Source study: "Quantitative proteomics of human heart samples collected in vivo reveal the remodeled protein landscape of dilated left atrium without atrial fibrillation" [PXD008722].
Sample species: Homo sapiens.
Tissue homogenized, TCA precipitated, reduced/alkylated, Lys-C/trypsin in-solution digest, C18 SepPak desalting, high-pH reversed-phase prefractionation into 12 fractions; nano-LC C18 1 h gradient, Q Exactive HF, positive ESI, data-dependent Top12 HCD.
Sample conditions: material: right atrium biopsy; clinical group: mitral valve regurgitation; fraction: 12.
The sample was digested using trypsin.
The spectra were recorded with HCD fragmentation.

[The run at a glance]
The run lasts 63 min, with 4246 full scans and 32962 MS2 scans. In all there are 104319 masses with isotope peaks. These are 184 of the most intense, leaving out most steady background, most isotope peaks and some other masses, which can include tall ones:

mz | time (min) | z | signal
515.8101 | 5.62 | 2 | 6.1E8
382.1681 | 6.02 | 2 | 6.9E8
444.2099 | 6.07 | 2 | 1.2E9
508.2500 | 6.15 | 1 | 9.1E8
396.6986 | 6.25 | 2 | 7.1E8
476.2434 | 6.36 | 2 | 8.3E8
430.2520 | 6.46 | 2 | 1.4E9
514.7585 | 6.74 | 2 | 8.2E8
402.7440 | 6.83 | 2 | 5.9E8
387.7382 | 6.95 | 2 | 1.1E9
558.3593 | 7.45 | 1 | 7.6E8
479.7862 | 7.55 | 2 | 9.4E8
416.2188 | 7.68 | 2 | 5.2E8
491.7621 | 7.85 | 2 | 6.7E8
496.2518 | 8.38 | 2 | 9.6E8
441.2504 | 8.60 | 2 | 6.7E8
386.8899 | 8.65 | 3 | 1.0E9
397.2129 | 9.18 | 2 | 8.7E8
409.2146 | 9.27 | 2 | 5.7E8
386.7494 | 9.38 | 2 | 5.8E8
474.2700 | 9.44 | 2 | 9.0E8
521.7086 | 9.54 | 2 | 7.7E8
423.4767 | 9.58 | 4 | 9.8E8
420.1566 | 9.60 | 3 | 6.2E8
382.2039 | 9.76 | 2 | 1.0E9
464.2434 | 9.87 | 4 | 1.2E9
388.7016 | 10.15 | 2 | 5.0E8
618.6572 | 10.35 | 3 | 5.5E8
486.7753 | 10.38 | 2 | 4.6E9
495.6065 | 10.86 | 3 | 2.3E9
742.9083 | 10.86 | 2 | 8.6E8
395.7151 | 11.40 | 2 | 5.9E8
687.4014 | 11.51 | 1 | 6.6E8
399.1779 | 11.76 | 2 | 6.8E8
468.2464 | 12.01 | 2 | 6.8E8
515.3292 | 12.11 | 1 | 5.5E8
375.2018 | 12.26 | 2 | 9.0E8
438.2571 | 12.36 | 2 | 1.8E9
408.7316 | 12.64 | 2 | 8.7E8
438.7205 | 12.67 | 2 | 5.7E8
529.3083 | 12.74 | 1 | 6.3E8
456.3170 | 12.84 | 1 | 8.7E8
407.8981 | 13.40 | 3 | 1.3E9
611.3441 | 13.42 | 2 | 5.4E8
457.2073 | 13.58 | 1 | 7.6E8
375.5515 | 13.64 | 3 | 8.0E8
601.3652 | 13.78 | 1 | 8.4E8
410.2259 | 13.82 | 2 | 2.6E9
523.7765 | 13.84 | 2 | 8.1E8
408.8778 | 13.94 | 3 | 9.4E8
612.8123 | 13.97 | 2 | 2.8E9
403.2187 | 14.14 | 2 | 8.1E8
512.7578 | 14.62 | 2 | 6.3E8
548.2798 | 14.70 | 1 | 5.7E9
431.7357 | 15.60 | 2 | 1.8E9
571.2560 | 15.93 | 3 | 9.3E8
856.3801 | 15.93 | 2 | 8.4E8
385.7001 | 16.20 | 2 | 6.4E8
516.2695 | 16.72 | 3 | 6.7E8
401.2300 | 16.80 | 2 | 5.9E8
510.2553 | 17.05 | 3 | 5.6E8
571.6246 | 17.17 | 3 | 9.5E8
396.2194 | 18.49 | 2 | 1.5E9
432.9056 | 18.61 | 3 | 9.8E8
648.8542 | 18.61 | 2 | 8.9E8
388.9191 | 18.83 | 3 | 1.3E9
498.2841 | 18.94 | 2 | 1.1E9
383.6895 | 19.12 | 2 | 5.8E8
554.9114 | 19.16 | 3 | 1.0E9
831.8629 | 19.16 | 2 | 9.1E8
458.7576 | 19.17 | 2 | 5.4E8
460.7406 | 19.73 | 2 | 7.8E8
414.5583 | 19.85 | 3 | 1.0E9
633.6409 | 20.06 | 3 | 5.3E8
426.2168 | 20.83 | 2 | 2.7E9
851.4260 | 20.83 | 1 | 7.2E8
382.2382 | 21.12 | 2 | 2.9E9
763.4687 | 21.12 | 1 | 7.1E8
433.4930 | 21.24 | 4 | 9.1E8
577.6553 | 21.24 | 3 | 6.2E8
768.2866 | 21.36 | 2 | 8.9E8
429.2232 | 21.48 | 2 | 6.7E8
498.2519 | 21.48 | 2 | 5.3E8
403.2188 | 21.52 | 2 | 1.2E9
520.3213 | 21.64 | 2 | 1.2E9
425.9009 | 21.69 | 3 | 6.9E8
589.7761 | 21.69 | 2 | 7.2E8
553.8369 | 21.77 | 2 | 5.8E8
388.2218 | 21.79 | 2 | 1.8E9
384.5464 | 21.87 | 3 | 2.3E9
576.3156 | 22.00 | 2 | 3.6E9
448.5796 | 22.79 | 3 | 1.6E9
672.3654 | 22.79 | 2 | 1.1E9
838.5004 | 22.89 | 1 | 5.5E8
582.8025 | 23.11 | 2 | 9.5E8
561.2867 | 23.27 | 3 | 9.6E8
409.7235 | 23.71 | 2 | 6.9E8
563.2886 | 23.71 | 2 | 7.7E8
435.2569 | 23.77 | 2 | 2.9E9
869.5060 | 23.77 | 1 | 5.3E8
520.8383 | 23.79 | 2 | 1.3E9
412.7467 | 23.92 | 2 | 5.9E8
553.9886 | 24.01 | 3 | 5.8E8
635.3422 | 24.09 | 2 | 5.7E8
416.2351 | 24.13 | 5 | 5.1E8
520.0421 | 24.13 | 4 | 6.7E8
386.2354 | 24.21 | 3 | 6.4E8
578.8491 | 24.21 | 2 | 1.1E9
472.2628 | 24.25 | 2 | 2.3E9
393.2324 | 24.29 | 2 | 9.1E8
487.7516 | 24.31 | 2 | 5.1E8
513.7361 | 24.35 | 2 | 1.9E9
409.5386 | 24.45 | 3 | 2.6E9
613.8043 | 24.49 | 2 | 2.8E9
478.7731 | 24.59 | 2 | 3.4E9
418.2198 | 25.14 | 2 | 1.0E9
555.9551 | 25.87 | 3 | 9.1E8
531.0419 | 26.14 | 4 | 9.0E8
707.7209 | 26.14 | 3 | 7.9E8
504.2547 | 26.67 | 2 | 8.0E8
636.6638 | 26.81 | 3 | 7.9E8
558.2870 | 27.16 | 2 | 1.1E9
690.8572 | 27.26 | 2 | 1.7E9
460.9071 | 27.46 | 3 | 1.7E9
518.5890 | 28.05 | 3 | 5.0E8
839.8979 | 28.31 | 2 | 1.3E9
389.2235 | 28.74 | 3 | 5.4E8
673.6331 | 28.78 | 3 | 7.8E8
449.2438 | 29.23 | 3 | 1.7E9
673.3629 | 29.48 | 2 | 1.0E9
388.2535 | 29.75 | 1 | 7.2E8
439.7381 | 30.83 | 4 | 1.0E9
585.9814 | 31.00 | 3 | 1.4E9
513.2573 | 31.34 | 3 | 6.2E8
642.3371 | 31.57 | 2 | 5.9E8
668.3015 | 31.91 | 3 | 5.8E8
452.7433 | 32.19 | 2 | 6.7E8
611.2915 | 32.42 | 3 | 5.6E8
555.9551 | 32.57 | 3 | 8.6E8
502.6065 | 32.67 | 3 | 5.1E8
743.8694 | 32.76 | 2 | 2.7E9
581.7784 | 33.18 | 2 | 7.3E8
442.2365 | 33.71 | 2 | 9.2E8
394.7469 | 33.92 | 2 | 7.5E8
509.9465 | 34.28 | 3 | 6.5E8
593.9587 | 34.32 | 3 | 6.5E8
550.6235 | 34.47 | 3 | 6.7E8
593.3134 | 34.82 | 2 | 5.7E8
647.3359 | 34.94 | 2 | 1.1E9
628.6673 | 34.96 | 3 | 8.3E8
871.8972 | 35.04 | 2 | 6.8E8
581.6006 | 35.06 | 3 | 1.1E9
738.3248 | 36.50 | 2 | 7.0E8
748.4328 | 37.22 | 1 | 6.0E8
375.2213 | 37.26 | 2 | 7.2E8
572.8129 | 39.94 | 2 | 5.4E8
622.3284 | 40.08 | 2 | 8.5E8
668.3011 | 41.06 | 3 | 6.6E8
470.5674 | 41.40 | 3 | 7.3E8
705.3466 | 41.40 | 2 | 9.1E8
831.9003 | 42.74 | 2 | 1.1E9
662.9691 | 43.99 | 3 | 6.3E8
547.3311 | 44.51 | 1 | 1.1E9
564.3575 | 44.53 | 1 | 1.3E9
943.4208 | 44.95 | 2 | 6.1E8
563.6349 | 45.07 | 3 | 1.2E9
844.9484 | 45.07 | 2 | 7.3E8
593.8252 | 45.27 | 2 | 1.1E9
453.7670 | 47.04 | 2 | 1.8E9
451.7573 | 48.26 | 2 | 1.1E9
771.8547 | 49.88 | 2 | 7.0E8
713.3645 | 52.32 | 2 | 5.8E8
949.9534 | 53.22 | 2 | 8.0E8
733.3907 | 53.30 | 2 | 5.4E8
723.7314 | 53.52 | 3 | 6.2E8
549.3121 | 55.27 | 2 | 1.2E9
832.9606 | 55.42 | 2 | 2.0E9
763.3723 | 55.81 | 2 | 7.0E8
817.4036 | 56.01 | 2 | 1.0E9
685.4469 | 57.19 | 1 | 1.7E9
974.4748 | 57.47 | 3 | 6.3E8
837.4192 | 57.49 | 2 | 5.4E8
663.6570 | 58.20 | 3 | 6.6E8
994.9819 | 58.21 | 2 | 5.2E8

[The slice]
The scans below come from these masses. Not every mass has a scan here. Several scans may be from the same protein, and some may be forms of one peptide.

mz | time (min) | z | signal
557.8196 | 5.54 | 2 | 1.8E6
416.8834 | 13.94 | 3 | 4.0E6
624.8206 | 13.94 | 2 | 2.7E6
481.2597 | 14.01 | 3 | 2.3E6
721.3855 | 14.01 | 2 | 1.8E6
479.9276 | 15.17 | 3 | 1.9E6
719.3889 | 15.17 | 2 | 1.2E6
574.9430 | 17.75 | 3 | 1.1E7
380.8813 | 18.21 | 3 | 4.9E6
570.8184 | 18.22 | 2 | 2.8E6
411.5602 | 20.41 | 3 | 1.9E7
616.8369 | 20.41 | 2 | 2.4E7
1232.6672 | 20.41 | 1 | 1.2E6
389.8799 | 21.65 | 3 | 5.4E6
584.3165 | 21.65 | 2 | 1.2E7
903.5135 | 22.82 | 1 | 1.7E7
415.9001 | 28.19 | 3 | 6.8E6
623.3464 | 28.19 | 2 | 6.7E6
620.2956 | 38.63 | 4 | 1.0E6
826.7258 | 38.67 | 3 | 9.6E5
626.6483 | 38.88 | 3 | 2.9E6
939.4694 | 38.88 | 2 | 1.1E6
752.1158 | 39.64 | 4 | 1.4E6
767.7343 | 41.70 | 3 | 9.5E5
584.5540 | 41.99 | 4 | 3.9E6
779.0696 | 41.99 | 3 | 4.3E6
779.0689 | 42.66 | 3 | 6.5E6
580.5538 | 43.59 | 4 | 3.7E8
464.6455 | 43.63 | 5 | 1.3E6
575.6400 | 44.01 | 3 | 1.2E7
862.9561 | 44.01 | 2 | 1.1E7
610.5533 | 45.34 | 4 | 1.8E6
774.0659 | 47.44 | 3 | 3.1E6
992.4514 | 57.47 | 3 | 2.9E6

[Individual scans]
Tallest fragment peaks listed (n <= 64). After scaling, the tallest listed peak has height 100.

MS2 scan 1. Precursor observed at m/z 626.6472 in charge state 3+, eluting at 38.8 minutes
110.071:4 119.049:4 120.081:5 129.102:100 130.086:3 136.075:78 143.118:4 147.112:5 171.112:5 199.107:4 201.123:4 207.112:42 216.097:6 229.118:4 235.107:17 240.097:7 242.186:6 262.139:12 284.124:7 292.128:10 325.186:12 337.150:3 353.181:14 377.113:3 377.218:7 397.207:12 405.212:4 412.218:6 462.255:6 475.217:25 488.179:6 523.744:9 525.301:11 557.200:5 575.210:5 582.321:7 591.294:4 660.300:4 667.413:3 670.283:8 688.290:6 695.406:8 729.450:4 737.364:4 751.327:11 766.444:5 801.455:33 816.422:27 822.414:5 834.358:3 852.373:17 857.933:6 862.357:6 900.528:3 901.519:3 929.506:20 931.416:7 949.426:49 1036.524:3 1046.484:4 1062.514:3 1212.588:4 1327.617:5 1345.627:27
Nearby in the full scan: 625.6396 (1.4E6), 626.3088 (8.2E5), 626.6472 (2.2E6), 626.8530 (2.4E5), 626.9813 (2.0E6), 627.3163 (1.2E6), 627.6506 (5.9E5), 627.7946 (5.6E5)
What each peak is:
262.139,y2 +KD
462.255,y4 +SL
591.294,y5 +E
751.327,y6 +C[Carbamidomethyl]
852.373,y7 +T
949.426,y8 +P
475.217,y8^2
1062.514,y9 +L
1345.627,y12 +PGE
737.364,y13^2 +K
822.414,y15^2 +GL
857.933,y16^2 +A
235.107,b2 +YA
292.128,b3 +G
405.212,b4 +L
816.422,b8
929.506,b9 +L
834.358,y7-18
931.416,y8-18
1327.617,y12-18
207.112,a2
377.218,a4
143.118,int(GL-28)
171.112,int(GL)
199.107,int(PT)
201.123,int(SL)
242.186,int(LK)
284.124,int(PGE)
377.113,int(C[Carbamidomethyl]ES)
397.207,int(PGEL)
412.218,int(KPGE)
488.179,int(PTC[Carbamidomethyl]E)
575.210,int(PTC[Carbamidomethyl]ES)
688.290,int(PTC[Carbamidomethyl]ESL)
136.075,imm(Y)
Likeliest peptide: YAGLKPGELPTC[Carbamidomethyl]ESLKD
Est. probability: 0.99

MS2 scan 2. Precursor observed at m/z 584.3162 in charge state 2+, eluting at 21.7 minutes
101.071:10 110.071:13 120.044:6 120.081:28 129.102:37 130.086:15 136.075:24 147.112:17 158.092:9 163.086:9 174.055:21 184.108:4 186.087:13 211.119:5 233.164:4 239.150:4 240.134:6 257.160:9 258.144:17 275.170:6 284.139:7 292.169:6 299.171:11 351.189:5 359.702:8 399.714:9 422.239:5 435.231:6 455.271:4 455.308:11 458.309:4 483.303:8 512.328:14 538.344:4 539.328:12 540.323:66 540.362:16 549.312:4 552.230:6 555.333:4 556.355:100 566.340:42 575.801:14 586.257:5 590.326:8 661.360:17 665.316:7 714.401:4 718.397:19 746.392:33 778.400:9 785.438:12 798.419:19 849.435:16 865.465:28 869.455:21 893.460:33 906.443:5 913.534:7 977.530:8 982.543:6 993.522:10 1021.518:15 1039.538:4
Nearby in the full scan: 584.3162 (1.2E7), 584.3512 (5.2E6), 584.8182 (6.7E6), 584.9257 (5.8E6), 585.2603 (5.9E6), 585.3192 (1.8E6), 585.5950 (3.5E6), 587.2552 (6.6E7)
What each peak is:
590.326,y5
661.360,y6 +A
798.419,y7 +H
399.714,y7^2
869.455,y8 +A
435.231,y8^2
982.543,y9 +L
186.087,b2 +NA
299.171,b3 +L
158.092,a2
575.801,p-17^2
101.071,imm(Q)
110.071,imm(H)
Likeliest peptide: NALAHALQSSR
Est. probability: 0.95
Likely co-fragmented peptide: ARLNQYFQK (2+), giving y1 147.112, y2 275.170, y3 422.239, b4 455.271, b6 746.392, b7 893.460, b8 1021.518

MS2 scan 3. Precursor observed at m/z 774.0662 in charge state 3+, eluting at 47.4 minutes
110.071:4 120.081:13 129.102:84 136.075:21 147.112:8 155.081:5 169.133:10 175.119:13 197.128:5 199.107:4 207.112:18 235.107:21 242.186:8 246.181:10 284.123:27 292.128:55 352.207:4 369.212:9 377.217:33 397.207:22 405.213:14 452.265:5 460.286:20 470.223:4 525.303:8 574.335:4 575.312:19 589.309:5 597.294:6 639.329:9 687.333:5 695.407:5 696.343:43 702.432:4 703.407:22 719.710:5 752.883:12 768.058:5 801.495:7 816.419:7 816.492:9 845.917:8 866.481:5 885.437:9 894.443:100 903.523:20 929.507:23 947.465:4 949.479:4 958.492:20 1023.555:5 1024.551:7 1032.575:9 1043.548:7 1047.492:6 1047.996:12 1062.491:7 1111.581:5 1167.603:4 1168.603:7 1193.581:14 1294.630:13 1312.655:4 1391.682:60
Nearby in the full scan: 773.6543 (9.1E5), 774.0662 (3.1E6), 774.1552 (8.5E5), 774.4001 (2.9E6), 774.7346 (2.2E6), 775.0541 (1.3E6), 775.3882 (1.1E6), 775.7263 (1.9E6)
What each peak is: none
Likeliest peptide: none found

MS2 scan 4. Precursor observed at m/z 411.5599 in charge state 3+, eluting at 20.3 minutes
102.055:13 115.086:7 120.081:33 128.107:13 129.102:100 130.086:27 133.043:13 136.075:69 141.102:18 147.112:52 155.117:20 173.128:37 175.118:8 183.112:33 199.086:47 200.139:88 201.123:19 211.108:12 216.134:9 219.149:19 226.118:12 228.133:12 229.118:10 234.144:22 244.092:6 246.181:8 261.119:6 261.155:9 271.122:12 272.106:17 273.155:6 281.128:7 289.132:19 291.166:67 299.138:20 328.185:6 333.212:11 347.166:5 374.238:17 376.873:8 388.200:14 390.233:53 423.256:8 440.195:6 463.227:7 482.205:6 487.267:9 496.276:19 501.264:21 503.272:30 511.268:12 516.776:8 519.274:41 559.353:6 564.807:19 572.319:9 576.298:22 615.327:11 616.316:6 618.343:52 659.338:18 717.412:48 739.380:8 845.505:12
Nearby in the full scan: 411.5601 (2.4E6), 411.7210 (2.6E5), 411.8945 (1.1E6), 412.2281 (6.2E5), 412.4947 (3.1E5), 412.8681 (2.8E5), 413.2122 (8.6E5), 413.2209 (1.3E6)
What each peak is:
147.112,y1 +K
234.144,y2 +S
291.166,y3 +G
390.233,y4 +V
519.274,y5 +E
618.343,y6 +V
717.412,y7 +V
845.505,y8 +K
423.256,y8^2
503.272,y9^2 +C[Carbamidomethyl]
228.133,b2 +NI
615.327,b5 +C[Carbamidomethyl]KV
129.102,y1-18
130.086,y1-17
216.134,y2-18
273.155,y3-18
501.264,y5-18
211.108,b2-17
200.139,a2
201.123,int(VE-28)
229.118,int(VE)
289.132,int(C[Carbamidomethyl]K)
328.185,int(VVE)
388.200,int(C[Carbamidomethyl]KV)
487.267,int(C[Carbamidomethyl]KVV)
102.055,imm(E)
133.043,imm(C(cam))
Likeliest peptide: NIC[Carbamidomethyl]KVVEVGSK
Est. probability: 0.99

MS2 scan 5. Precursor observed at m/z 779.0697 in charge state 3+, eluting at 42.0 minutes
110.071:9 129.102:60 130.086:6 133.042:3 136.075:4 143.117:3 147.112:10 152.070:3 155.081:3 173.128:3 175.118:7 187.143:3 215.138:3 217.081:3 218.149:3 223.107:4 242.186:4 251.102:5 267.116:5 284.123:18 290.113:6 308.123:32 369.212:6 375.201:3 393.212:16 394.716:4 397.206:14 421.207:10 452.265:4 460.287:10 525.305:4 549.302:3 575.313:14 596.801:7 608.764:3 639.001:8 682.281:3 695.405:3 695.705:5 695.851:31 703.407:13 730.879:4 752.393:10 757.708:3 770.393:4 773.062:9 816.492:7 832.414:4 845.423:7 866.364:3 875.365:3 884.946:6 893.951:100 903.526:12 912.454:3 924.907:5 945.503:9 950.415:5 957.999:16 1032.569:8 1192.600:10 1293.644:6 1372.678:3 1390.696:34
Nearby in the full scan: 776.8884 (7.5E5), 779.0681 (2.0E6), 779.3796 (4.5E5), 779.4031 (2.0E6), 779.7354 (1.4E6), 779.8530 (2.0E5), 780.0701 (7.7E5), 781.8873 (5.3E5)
What each peak is: none
Likeliest peptide: unassigned

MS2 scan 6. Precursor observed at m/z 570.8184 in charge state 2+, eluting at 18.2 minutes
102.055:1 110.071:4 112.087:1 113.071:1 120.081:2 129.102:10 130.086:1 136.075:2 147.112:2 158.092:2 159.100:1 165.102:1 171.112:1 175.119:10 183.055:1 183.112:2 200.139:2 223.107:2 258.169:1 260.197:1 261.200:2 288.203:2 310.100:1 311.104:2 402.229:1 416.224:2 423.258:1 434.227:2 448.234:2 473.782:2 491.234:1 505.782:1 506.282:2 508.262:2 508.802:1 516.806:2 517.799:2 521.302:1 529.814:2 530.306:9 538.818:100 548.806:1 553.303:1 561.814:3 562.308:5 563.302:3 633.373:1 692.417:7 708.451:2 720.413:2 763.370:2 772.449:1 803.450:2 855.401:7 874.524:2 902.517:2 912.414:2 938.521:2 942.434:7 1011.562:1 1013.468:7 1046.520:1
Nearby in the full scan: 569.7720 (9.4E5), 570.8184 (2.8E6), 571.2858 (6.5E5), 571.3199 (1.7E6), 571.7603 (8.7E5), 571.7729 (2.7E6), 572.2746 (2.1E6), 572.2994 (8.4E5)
What each peak is:
175.119,y1 +R
633.373,y5
508.262,b4
720.413,b6 +LV
434.227,b7^2 +M[Oxidation]
158.092,y1-17
772.449,y6-17
505.782,y8-17^2
491.234,b4-17
803.450,b7-64
902.517,b8-64
692.417,a6
538.818,p-64^2
561.814,p-18^2
562.308,p-17^2
110.071,imm(H)
112.087,imm(R-17)
Likeliest peptide: [Acetyl]-ATHRLVM[Oxidation]VR
Est. probability: 0.90

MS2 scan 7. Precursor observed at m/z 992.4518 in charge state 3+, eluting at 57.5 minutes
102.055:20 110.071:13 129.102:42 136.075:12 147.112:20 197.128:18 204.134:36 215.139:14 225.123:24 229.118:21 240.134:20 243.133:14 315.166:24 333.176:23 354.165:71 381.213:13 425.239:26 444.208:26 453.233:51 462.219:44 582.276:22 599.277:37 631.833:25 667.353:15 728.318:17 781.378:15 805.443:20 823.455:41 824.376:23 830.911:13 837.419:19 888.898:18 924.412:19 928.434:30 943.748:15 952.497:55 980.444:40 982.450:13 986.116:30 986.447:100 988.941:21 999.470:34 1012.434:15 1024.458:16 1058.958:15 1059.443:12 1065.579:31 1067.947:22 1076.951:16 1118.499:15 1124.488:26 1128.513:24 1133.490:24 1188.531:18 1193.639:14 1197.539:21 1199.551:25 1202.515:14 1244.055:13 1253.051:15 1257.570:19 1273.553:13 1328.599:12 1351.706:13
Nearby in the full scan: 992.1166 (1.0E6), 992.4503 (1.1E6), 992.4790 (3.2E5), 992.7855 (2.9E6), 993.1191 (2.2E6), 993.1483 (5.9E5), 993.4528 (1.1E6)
What each peak is:
147.112,y1 +K
204.134,y2 +G
333.176,y3 +E
462.219,y4 +E
599.277,y5 +H
728.318,y6 +E
928.434,y8 +SL
999.470,y9 +A
1128.513,y10 +E
1199.551,y11 +A
1328.599,y12 +E
824.376,b14^2
888.898,b15^2 +E
924.412,b16^2 +A
988.941,b17^2 +E
1024.458,b18^2 +A
1257.570,b22^2
129.102,y1-18
315.166,y3-18
444.208,y4-18
982.450,y9-17
1058.958,b19-18^2
986.447,p-18^3
215.139,int(EL-28)
225.123,int(EL-18)
229.118,int(VE)
243.133,int(EL)
102.055,imm(E)
110.071,imm(H)
Likeliest peptide: QVEQEKC[Trioxidation]ELQAALEEAEASLEHEEGK
Est. probability: 0.15
Not ruled out: QVEQEKC[Trioxidation]EIQAALEEAEASLEHEEGK 0.15

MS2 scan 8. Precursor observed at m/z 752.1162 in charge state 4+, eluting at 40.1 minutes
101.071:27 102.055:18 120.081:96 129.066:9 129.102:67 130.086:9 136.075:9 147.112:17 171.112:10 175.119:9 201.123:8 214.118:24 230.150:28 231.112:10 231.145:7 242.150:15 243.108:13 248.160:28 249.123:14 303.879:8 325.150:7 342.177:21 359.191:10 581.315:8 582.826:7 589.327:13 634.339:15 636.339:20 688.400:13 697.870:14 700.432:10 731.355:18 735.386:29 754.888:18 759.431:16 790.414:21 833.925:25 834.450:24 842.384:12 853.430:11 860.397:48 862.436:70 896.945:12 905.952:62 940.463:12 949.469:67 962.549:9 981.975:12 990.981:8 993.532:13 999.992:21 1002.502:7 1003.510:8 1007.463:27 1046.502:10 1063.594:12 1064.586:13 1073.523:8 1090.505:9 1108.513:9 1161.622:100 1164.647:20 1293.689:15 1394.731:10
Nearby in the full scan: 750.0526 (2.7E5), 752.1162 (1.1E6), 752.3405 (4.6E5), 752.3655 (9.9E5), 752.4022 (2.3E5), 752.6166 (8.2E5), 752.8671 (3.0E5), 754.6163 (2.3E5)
What each peak is:
147.112,y1 +K
248.160,y2 +T
634.339,y6
735.386,y7 +T
834.450,y8 +V
962.549,y9 +K
1063.594,y10 +T
1164.647,y11 +T
582.826,y11^2
1293.689,y12 +E
1394.731,y13 +T
697.870,y13^2
754.888,y14^2 +N
790.414,y15^2 +A
833.925,y16^2 +S
862.436,y17^2 +G
905.952,y18^2 +S
949.469,y19^2 +S
999.992,y20^2 +T
1073.523,y21^2 +F
230.150,b2 +TK
731.355,b7
860.397,b8 +E
1007.463,b9 +F
1108.513,b10 +T
129.102,y1-18
130.086,y1-17
359.191,y3-18
853.430,y17-18^2
896.945,y18-18^2
940.463,y19-18^2
990.981,y20-18^2
842.384,b8-18
1090.505,b10-18
171.112,int(GL)
201.123,int(VT)
231.112,int(FT-18)
249.123,int(FT)
102.055,imm(E)
120.081,imm(F)
Likeliest peptide: TKSEN[Deamidated]GLEFTSSGSANTETTKVTGSLETK
Est. probability: 0.90

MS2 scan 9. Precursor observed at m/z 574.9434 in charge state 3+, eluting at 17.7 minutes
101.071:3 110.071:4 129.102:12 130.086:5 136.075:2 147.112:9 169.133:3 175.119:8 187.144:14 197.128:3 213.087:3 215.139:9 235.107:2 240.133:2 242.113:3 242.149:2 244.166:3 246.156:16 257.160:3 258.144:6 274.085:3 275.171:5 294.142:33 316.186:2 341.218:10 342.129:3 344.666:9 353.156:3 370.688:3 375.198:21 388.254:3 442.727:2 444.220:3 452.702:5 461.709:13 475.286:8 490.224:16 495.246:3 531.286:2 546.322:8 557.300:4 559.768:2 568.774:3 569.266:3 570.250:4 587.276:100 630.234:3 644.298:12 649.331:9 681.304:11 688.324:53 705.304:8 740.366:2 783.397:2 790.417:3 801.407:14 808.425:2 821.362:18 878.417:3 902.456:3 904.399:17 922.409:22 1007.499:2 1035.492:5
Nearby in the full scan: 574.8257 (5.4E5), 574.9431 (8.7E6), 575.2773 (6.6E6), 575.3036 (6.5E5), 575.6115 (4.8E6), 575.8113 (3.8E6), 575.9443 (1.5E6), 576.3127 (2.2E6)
What each peak is: none
Likeliest peptide: no confident match

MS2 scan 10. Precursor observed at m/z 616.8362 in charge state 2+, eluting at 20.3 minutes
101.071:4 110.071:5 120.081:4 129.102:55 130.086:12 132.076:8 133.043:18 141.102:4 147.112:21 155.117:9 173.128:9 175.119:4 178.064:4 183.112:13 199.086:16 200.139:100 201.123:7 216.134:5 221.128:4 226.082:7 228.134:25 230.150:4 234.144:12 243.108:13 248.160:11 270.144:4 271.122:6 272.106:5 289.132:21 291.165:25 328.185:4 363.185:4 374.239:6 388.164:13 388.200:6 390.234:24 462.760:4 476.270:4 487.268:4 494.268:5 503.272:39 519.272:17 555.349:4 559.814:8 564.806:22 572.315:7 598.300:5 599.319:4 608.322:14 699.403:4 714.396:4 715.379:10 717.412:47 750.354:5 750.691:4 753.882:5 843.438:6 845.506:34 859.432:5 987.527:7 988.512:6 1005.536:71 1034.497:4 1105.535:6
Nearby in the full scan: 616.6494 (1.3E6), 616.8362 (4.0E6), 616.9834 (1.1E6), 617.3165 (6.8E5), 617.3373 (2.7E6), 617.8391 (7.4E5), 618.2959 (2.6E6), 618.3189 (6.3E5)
Same neutral mass as scan 4, in a different charge state and at about the same time. Recurring here: that scan's y1, y2, y3, y4, y5, y7, y8 and y9^2.
What each peak is:
147.112,y1 +K
234.144,y2 +S
291.165,y3 +G
390.234,y4 +V
519.272,y5 +E
717.412,y7 +VV
845.506,y8 +K
1005.536,y9 +C[Carbamidomethyl]
503.272,y9^2
559.814,y10^2 +I
228.134,b2 +NI
388.164,b3 +C[Carbamidomethyl]
714.396,b6 +KVV
843.438,b7 +E
129.102,y1-18
130.086,y1-17
216.134,y2-18
699.403,y7-18
987.527,y9-18
988.512,y9-17
494.268,y9-18^2
598.300,b5-17
200.139,a2
608.322,p-17^2
289.132,int(C[Carbamidomethyl]K)
328.185,int(VVE)
388.200,int(C[Carbamidomethyl]KV)
487.268,int(C[Carbamidomethyl]KVV)
133.043,imm(C(cam))
Likeliest peptide: NIC[Carbamidomethyl]KVVEVGSK
Est. probability: 0.99

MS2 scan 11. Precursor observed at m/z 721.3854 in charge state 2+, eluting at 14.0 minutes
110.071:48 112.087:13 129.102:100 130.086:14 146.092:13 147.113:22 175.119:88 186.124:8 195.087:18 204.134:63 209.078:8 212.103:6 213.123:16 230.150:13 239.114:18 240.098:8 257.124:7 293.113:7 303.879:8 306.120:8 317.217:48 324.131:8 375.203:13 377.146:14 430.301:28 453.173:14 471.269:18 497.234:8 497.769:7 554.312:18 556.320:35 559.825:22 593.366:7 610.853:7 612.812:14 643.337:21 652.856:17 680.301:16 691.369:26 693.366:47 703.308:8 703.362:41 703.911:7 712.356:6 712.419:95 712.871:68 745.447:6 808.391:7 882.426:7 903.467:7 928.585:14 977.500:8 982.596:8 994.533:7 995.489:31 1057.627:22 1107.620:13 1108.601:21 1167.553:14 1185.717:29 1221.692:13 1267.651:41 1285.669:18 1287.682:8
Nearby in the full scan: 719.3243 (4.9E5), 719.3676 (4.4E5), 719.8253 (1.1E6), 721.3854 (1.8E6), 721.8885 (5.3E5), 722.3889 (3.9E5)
What each peak is:
175.119,y1 +R
559.825,y8^2
652.856,y10^2 +GE
195.087,b2 +HG
324.131,b3 +E
453.173,b4 +E
680.301,b6 +QV
808.391,b7 +K
1267.651,b10 +IW[Trp->Kynurenin]R
745.447,y5-17
1287.682,y10-17
306.120,b3-18
903.467,b8-18
712.871,p-17^2
110.071,imm(H)
112.087,imm(R-17)
Likeliest peptide: HGEEQVKIW[Trp->Kynurenin]RR
Est. probability: 0.90

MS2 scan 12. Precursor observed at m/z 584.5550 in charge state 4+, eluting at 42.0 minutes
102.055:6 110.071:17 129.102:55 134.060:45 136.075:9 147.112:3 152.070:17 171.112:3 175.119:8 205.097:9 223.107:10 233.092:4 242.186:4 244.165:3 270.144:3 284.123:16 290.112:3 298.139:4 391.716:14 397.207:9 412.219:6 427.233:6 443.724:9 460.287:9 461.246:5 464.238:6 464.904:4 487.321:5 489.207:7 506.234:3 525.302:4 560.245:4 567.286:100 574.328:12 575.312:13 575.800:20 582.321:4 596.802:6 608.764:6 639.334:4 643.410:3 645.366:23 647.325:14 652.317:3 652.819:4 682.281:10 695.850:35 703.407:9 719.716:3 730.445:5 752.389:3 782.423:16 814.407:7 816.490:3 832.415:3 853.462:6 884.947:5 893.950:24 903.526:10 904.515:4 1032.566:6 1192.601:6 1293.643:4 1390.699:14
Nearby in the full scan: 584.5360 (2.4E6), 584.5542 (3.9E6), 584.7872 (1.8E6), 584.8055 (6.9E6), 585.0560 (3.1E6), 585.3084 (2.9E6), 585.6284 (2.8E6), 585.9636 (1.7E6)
What each peak is: none
Likeliest peptide: none found

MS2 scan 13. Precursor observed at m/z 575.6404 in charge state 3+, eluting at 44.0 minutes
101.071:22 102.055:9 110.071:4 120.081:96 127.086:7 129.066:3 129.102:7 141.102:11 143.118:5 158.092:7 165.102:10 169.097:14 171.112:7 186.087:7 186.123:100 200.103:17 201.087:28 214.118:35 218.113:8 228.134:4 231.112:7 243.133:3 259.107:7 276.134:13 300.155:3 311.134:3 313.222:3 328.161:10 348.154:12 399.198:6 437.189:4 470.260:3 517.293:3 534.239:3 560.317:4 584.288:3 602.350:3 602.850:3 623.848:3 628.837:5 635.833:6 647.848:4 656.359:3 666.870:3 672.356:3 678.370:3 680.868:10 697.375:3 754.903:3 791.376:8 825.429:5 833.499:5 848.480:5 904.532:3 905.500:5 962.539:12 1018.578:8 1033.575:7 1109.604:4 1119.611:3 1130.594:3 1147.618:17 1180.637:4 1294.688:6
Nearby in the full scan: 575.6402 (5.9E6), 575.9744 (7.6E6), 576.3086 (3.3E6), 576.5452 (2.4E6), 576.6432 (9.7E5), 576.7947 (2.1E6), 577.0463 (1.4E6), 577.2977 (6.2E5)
What each peak is:
218.113,y2 +QA
214.118,b2 +NV
328.161,b3 +N
399.198,b4 +A
680.868,b14^2
200.103,y2-18
201.087,y2-17
348.154,y3-17
311.134,b3-17
672.356,b14-17^2
186.123,a2
129.066,int(AG)
143.118,int(LG-28)
158.092,int(NA-28)
171.112,int(LG)
186.087,int(NA)
228.134,int(GLG)
243.133,int(LE)
276.134,int(FQ)
300.155,int(GLE)
101.071,imm(Q)
102.055,imm(E)
110.071,imm(H)
120.081,imm(F)
Likeliest peptide: NVNAGGHKLGLGLEFQA
Est. probability: 0.90

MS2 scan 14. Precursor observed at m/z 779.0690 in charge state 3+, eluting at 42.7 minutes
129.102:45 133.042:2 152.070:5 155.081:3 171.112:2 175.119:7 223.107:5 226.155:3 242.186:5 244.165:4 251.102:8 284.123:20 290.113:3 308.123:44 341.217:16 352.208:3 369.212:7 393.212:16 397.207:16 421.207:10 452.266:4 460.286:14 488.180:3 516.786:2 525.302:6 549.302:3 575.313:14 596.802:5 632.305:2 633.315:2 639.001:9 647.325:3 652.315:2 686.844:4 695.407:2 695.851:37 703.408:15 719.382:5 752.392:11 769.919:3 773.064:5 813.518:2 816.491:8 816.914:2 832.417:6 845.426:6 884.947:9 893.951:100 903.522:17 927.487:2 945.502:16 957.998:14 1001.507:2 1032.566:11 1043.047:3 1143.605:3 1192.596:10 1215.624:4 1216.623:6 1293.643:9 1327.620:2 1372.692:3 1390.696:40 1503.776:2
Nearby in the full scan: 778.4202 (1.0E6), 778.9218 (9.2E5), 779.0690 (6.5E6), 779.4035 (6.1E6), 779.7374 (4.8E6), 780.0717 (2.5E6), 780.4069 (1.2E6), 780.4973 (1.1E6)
What each peak is: none
Likeliest peptide: unassigned

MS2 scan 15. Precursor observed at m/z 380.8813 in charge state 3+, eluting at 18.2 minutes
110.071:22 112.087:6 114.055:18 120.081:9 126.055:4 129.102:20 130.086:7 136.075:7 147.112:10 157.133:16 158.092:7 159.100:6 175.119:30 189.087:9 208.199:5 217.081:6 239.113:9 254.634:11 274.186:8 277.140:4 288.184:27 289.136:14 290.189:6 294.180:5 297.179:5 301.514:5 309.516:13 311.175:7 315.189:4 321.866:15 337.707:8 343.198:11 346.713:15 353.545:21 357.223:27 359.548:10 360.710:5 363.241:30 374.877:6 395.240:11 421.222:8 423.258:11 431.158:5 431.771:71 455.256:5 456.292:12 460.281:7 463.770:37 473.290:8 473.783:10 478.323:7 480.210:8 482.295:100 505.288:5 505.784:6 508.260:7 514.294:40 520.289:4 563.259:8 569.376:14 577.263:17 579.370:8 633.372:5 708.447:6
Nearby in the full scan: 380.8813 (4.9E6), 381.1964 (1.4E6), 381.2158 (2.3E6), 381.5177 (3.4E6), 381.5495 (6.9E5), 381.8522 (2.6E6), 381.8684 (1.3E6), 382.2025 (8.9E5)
Same neutral mass as scan 6, at another charge and at about the same time. Shared peaks include that scan's b4, y1 and y5.
What each peak is:
175.119,y1 +R
274.186,y2 +V
421.222,y3 +M[Oxidation]
520.289,y4 +V
633.372,y5 +L
395.240,y6^2 +R
463.770,y7^2 +H
309.516,y7^3
514.294,y8^2 +T
343.198,y8^3
114.055,b1 +[Acetyl]-A
508.260,b4 +THR
254.634,b4^2
311.175,b5^2 +L
360.710,b6^2 +V
158.092,y1-17
357.223,y3-64
456.292,y4-64
569.376,y5-64
363.241,y6-64^2
431.771,y7-64^2
455.256,y7-17^2
482.295,y8-64^2
505.288,y8-18^2
505.784,y8-17^2
359.548,p-64^3
374.877,p-18^3
110.071,imm(H)
112.087,imm(R-17)
Likeliest peptide: [Acetyl]-ATHRLVM[Oxidation]VR
Est. probability: 0.99

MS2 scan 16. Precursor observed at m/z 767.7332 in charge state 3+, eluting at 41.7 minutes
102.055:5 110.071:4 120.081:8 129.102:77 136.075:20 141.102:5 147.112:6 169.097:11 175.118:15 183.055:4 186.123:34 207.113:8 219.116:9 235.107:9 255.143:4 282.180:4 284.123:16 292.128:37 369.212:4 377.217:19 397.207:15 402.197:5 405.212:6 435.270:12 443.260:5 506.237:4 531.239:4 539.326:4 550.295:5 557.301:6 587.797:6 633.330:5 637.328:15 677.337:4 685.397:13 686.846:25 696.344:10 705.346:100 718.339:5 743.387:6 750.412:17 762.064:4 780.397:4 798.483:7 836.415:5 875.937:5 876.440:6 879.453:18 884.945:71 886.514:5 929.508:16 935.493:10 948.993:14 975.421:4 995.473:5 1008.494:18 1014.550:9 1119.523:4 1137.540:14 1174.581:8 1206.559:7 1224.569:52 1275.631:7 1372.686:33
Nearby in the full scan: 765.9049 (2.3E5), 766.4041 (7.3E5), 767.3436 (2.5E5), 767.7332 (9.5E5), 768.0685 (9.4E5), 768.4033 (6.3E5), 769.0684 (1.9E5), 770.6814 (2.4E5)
What each peak is:
175.118,y1 +R
557.301,y5
685.397,y6 +K
798.483,y7 +L
443.260,y8^2 +S
1014.550,y9 +E
1174.581,y10 +C[Carbamidomethyl]
587.797,y10^2
1275.631,y11 +T
1372.686,y12 +P
686.846,y12^2
743.387,y13^2 +L
836.415,y15^2 +GE
884.945,y16^2 +P
948.993,y17^2 +K
235.107,b2 +YA
292.128,b3 +G
405.212,b4 +L
929.508,b9
875.937,y16-18^2
876.440,y16-17^2
207.113,a2
377.217,a4
762.064,p-17^3
284.123,int(PGE)
397.207,int(PGEL)
102.055,imm(E)
136.075,imm(Y)
Likeliest peptide: YAGLKPGELPTC[Carbamidomethyl]ESLKD[Dehydrated]TIAR
Est. probability: 0.50
Not ruled out: YAGLKPGELPTC[Carbamidomethyl]ESLKDT[Dehydrated]IAR 0.35

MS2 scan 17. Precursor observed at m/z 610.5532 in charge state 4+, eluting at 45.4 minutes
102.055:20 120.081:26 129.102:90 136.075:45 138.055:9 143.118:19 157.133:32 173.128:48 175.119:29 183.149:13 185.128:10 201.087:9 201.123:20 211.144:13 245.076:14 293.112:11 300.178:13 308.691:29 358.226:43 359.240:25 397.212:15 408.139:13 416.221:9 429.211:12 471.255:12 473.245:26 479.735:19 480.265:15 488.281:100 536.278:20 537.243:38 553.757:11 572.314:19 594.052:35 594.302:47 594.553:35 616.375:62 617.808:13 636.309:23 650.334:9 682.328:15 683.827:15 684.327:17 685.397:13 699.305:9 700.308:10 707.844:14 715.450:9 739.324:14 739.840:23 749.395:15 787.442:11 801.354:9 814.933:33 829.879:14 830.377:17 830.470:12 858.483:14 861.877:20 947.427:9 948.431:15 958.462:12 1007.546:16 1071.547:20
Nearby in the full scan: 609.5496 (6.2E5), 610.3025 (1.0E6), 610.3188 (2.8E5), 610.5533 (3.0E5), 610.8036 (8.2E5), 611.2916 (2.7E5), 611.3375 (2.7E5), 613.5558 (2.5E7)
What each peak is: none
Likeliest peptide: no reliable match

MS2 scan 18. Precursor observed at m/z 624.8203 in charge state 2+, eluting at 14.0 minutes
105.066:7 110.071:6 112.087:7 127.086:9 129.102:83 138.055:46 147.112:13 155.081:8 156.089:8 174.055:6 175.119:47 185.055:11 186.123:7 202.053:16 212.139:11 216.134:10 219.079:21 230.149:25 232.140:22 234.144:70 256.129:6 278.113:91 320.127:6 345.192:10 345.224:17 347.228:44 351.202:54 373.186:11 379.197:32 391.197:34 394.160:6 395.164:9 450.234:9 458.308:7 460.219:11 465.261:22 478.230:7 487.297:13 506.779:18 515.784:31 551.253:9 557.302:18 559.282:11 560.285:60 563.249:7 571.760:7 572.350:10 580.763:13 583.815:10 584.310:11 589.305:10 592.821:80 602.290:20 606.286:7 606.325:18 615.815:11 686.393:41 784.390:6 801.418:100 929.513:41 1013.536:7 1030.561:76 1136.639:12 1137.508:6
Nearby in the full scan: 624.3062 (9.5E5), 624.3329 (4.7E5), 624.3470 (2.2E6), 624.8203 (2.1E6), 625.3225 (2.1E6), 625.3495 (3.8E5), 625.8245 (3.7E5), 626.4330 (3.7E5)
What each peak is:
175.119,y1 +R
232.140,y2 +G
345.224,y3 +L
458.308,y4 +L
572.350,y5 +N
686.393,y6 +N
801.418,y7 +D
929.513,y8 +K
465.261,y8^2
1030.561,y9 +T
515.784,y9^2
589.305,y10^2 +M[Oxidation]
219.079,b2 +AM[Oxidation]
320.127,b3 +T
563.249,b5 +KD
784.390,y7-17
1013.536,y9-17
506.779,y9-18^2
557.302,y10-64^2
155.081,b2-64
256.129,b3-64
592.821,p-64^2
615.815,p-18^2
112.087,imm(R-17)
Likeliest peptide: AM[Oxidation]TKDNNLLGR
Est. probability: 0.99

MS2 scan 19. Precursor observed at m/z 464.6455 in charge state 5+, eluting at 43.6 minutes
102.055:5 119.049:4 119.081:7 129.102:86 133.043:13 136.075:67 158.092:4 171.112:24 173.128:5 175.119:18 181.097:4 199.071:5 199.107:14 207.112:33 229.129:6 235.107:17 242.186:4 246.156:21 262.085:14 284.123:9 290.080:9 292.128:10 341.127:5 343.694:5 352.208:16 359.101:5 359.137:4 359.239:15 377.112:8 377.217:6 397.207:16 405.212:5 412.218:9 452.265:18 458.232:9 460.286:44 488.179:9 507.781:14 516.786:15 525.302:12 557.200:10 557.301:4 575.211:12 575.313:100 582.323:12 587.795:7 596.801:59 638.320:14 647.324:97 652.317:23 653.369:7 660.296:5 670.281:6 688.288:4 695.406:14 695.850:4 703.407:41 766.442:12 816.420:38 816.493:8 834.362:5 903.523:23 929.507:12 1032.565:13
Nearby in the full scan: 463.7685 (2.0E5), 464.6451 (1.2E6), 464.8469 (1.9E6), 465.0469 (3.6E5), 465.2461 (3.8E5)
Relative to scan 1, this peptide measures about 441.27 Da heavier. Shared peaks include that scan's b2, b3, b4, b8 and b9. Moved by the same mass, divided by the ion's charge: that scan's y2 to 703.407 (y6 here), y4 to 903.523 (y8 here), y5 to 1032.565 (y9 here), y8^2 to 695.850 (y12^2 here).
What each peak is:
175.119,y1 +R
246.156,y2 +A
359.239,y3 +I
460.286,y4 +T
575.313,y5 +D
703.407,y6 +K
352.208,y6^2
816.493,y7 +L
903.523,y8 +S
452.265,y8^2
1032.565,y9 +E
516.786,y9^2
596.801,y10^2 +C[Carbamidomethyl]
647.324,y11^2 +T
695.850,y12^2 +P
235.107,b2 +YA
292.128,b3 +G
405.212,b4 +L
816.420,b8
929.507,b9 +L
158.092,y1-17
229.129,y2-17
557.301,y5-18
343.694,y6-17^2
507.781,y9-18^2
587.795,y10-18^2
638.320,y11-18^2
207.112,a2
377.217,a4
171.112,int(GL)
181.097,int(PT-18)
199.107,int(PT)
242.186,int(LK)
262.085,int(TC[Carbamidomethyl])
284.123,int(PGE)
290.080,int(C[Carbamidomethyl]E)
341.127,int(PTC[Carbamidomethyl]-18)
359.101,int(C[Carbamidomethyl]ES-18)
359.137,int(PTC[Carbamidomethyl])
377.112,int(C[Carbamidomethyl]ES)
397.207,int(PGEL)
412.218,int(KPGE)
488.179,int(PTC[Carbamidomethyl]E)
575.211,int(PTC[Carbamidomethyl]ES)
102.055,imm(E)
133.043,imm(C(cam))
136.075,imm(Y)
Likeliest peptide: YAGLKPGELPTC[Carbamidomethyl]ESLKDTIAR
Est. probability: 0.99

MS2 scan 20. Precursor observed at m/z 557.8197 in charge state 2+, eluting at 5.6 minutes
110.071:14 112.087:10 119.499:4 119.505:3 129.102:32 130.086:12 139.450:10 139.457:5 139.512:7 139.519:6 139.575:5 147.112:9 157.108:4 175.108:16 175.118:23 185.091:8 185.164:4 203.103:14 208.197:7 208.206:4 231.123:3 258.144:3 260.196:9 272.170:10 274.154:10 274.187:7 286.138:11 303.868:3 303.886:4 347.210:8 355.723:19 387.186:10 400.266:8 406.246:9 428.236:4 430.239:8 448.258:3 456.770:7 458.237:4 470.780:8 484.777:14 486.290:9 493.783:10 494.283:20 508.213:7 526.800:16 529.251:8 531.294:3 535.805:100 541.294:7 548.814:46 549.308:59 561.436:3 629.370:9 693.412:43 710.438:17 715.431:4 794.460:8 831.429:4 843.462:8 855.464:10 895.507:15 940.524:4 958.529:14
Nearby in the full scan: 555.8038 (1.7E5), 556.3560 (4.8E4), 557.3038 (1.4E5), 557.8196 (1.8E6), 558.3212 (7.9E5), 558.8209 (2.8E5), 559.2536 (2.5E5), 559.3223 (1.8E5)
What each peak is:
175.118,y1 +R
272.170,y2 +P
400.266,y3 +K
710.438,y6 +PGR
355.723,y6^2
406.246,y7^2 +T
456.770,y8^2 +T
203.103,b2 +TT
843.462,b8
940.524,b9 +P
157.108,y1-18
693.412,y6-17
347.210,y6-17^2
794.460,y7-17
895.507,y8-17
448.258,y8-17^2
185.091,b2-18
286.138,b3-18
387.186,b4-18
175.108,a2
548.814,p-18^2
549.308,p-17^2
112.087,imm(R-17)
Likeliest peptide: TTTTPGRKPR
Est. probability: 0.99

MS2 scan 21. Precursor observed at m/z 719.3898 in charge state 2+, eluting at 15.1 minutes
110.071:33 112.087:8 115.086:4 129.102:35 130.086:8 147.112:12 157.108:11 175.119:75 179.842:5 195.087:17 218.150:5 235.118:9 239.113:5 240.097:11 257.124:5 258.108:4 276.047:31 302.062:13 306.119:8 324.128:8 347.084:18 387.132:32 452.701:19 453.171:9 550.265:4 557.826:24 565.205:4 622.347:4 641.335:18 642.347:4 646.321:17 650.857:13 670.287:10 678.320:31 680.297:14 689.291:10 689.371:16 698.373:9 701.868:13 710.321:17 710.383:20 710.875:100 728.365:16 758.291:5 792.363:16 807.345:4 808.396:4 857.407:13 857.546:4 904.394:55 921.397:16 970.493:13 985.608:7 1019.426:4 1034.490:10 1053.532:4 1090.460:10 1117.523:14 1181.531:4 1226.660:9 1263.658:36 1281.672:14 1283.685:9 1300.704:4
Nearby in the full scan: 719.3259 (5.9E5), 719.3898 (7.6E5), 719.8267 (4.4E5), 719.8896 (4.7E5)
Against scan 11, this peptide measures about 3.99 Da lighter. Recurring here: scan 11's b2, b3, b4, b6, b7 and y1. Moved by the same mass, divided by the ion's charge: scan 11's b10 to 1263.658, y8^2 to 557.826, y10^2 to 650.857.
What each peak is:
175.119,y1 +R
857.546,y6
985.608,y7 +Q
557.826,y8^2 +E
622.347,y9^2 +E
1300.704,y10 +G
650.857,y10^2
195.087,b2 +HG
324.128,b3 +E
453.171,b4 +E
680.297,b6 +QV
808.396,b7 +K
1263.658,b10 +IWR
157.108,y1-18
1226.660,y9-17
1283.685,y10-17
642.347,y10-17^2
306.119,b3-18
710.383,p-18^2
710.875,p-17^2
240.097,int(EQ-18)
258.108,int(EQ)
110.071,imm(H)
112.087,imm(R-17)
Likeliest peptide: HGEEQVKIWRR
Est. probability: 0.99
Likely co-fragmented peptide: QQM[Oxidation]LENQM[Oxidation]EVR (2+), giving b2 257.124, y4 550.265, y5 678.320, y6 792.363, y8 1034.490, y9 1181.531

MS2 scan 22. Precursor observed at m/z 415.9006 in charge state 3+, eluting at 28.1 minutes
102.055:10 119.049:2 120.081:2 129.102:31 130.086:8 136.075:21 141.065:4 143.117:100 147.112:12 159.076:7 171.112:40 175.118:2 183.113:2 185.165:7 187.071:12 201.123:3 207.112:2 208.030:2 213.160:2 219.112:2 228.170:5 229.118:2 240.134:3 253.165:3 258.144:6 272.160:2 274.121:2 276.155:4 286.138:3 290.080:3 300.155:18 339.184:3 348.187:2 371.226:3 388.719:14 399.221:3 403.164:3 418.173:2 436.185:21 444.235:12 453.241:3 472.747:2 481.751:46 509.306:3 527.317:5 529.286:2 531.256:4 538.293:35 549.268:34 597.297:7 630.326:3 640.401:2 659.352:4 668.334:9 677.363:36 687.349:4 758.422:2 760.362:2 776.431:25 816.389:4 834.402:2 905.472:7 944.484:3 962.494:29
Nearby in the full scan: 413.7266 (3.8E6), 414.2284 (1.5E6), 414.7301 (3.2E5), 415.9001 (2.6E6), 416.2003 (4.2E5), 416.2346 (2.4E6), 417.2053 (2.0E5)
What each peak is:
147.112,y1 +K
276.155,y2 +E
436.185,y3 +C[Carbamidomethyl]
549.268,y4 +L
677.363,y5 +K
339.184,y5^2
776.431,y6 +V
388.719,y6^2
905.472,y7 +E
453.241,y7^2
962.494,y8 +G
481.751,y8^2
538.293,y9^2 +L
171.112,b2 +AV
129.102,y1-18
130.086,y1-17
258.144,y2-18
418.173,y3-18
531.256,y4-18
659.352,y5-18
758.422,y6-18
444.235,y7-18^2
944.484,y8-18
472.747,y8-18^2
529.286,y9-18^2
143.117,a2
159.076,int(GE-28)
185.165,int(VL-28)
187.071,int(GE)
201.123,int(EV-28)
213.160,int(VL)
228.170,int(VK)
229.118,int(EV)
274.121,int(LC[Carbamidomethyl])
286.138,int(GEV)
290.080,int(C[Carbamidomethyl]E)
300.155,int(LGE)
399.221,int(VLGE)
403.164,int(LC[Carbamidomethyl]E)
102.055,imm(E)
Likeliest peptide: AVLGEVKLC[Carbamidomethyl]EK
Est. probability: 0.99

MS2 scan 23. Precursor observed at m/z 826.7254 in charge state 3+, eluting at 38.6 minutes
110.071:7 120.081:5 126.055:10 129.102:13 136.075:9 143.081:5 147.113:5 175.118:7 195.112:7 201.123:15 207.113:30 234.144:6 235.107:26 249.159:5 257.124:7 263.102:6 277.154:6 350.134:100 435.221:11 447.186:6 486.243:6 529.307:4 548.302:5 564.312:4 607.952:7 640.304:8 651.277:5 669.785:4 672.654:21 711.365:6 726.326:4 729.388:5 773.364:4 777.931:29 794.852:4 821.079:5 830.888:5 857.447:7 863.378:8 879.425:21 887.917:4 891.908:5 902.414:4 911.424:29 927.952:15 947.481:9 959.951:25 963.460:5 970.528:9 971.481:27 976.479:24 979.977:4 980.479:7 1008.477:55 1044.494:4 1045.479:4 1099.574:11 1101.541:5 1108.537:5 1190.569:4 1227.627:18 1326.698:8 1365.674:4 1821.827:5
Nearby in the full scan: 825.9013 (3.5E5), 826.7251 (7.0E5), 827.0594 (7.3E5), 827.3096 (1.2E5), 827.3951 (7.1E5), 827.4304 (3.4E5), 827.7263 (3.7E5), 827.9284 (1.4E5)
What each peak is:
147.113,y1 +K
234.144,y2 +S
548.302,y5 +NSI
711.365,y6 +Y
971.481,y8 +PY
486.243,y8^2
1108.537,y9 +H
1365.674,y11 +EK
1821.827,y15
911.424,y15^2
959.951,y16^2 +P
1008.477,y17^2 +P
235.107,b2 +SF
350.134,b3 +D
129.102,y1-18
879.425,y15-64^2
902.414,y15-18^2
927.952,y16-64^2
976.479,y17-64^2
207.113,a2
195.112,int(PP)
201.123,int(SI)
263.102,int(FD)
651.277,int(PPPPM[Oxidation]D)
110.071,imm(H)
120.081,imm(F)
136.075,imm(Y)
Likeliest peptide: SFDIPPPPM[Oxidation]DEKHPYYNSISK
Est. probability: 0.99

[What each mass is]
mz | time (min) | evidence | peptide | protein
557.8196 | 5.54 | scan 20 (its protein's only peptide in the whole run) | TTTTPGRKPR | HMGA1 (rests on one peptide)
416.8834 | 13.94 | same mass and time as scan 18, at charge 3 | AM[Oxidation]TKDNNLLGR | HSPA1A (or a close relative)
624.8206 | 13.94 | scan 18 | AM[Oxidation]TKDNNLLGR | HSPA1A (or a close relative)
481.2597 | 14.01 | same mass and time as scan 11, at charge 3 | HGEEQVKIW[Trp->Kynurenin]RR | PGAM2
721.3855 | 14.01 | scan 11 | HGEEQVKIW[Trp->Kynurenin]RR | PGAM2
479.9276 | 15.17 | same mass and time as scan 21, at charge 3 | HGEEQVKIWRR | PGAM2
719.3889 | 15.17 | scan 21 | HGEEQVKIWRR | PGAM2
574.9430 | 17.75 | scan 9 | unlabelled | -
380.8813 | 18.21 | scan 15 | [Acetyl]-ATHRLVM[Oxidation]VR | PGAM2
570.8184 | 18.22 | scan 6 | [Acetyl]-ATHRLVM[Oxidation]VR | PGAM2
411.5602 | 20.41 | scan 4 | NIC[Carbamidomethyl]KVVEVGSK | PKM
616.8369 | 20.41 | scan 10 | NIC[Carbamidomethyl]KVVEVGSK | PKM
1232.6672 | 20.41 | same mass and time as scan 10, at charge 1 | NIC[Carbamidomethyl]KVVEVGSK | PKM
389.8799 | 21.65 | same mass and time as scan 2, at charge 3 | NALAHALQSSR | MYH2 (or a close relative)
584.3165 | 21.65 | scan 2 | NALAHALQSSR | MYH2 (or a close relative)
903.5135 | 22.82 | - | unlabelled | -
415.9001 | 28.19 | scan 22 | AVLGEVKLC[Carbamidomethyl]EK | EEF1G
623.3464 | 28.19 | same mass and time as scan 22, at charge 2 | AVLGEVKLC[Carbamidomethyl]EK | EEF1G
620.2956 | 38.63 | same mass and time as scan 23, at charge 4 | SFDIPPPPM[Oxidation]DEKHPYYNSISK | PGAM2
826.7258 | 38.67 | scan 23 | SFDIPPPPM[Oxidation]DEKHPYYNSISK | PGAM2
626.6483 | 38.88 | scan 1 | YAGLKPGELPTC[Carbamidomethyl]ESLKD | PGAM2
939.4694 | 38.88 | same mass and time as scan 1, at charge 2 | YAGLKPGELPTC[Carbamidomethyl]ESLKD | PGAM2
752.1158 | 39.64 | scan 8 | TKSEN[Deamidated]GLEFTSSGSANTETTKVTGSLETK | VDAC1
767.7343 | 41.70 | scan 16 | YAGLKPGELPTC[Carbamidomethyl]ESLKD[Dehydrated]TIAR (site uncertain) | PGAM2
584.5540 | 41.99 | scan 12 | unlabelled | -
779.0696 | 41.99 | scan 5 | unlabelled | -
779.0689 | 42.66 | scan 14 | unlabelled | -
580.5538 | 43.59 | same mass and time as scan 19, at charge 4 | YAGLKPGELPTC[Carbamidomethyl]ESLKDTIAR | PGAM2
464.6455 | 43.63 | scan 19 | YAGLKPGELPTC[Carbamidomethyl]ESLKDTIAR | PGAM2
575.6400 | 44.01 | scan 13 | NVNAGGHKLGLGLEFQA | VDAC1
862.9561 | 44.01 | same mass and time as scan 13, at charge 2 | NVNAGGHKLGLGLEFQA | VDAC1
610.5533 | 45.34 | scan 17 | unlabelled | -
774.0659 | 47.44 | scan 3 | unlabelled | -
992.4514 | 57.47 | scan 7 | QVEQEKC[Trioxidation]ELQAALEEAEASLEHEEGK (only a guess) | MYH2 (or a close relative), if the peptide is right

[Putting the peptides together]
- Scans 1, 6, 11, 15, 16, 19, 21 and 23: 5 peptides of Phosphoglycerate mutase 2 (PGAM2, P15259). These scans cover residues 2-10, 107-138 and 142-162 of its 253 residues.
- Scans 8 and 13: 2 peptides of Non-selective voltage-gated ion channel VDAC1 (VDAC1, P21796). These scans cover residues 33-61 and 267-283 of its 283 residues.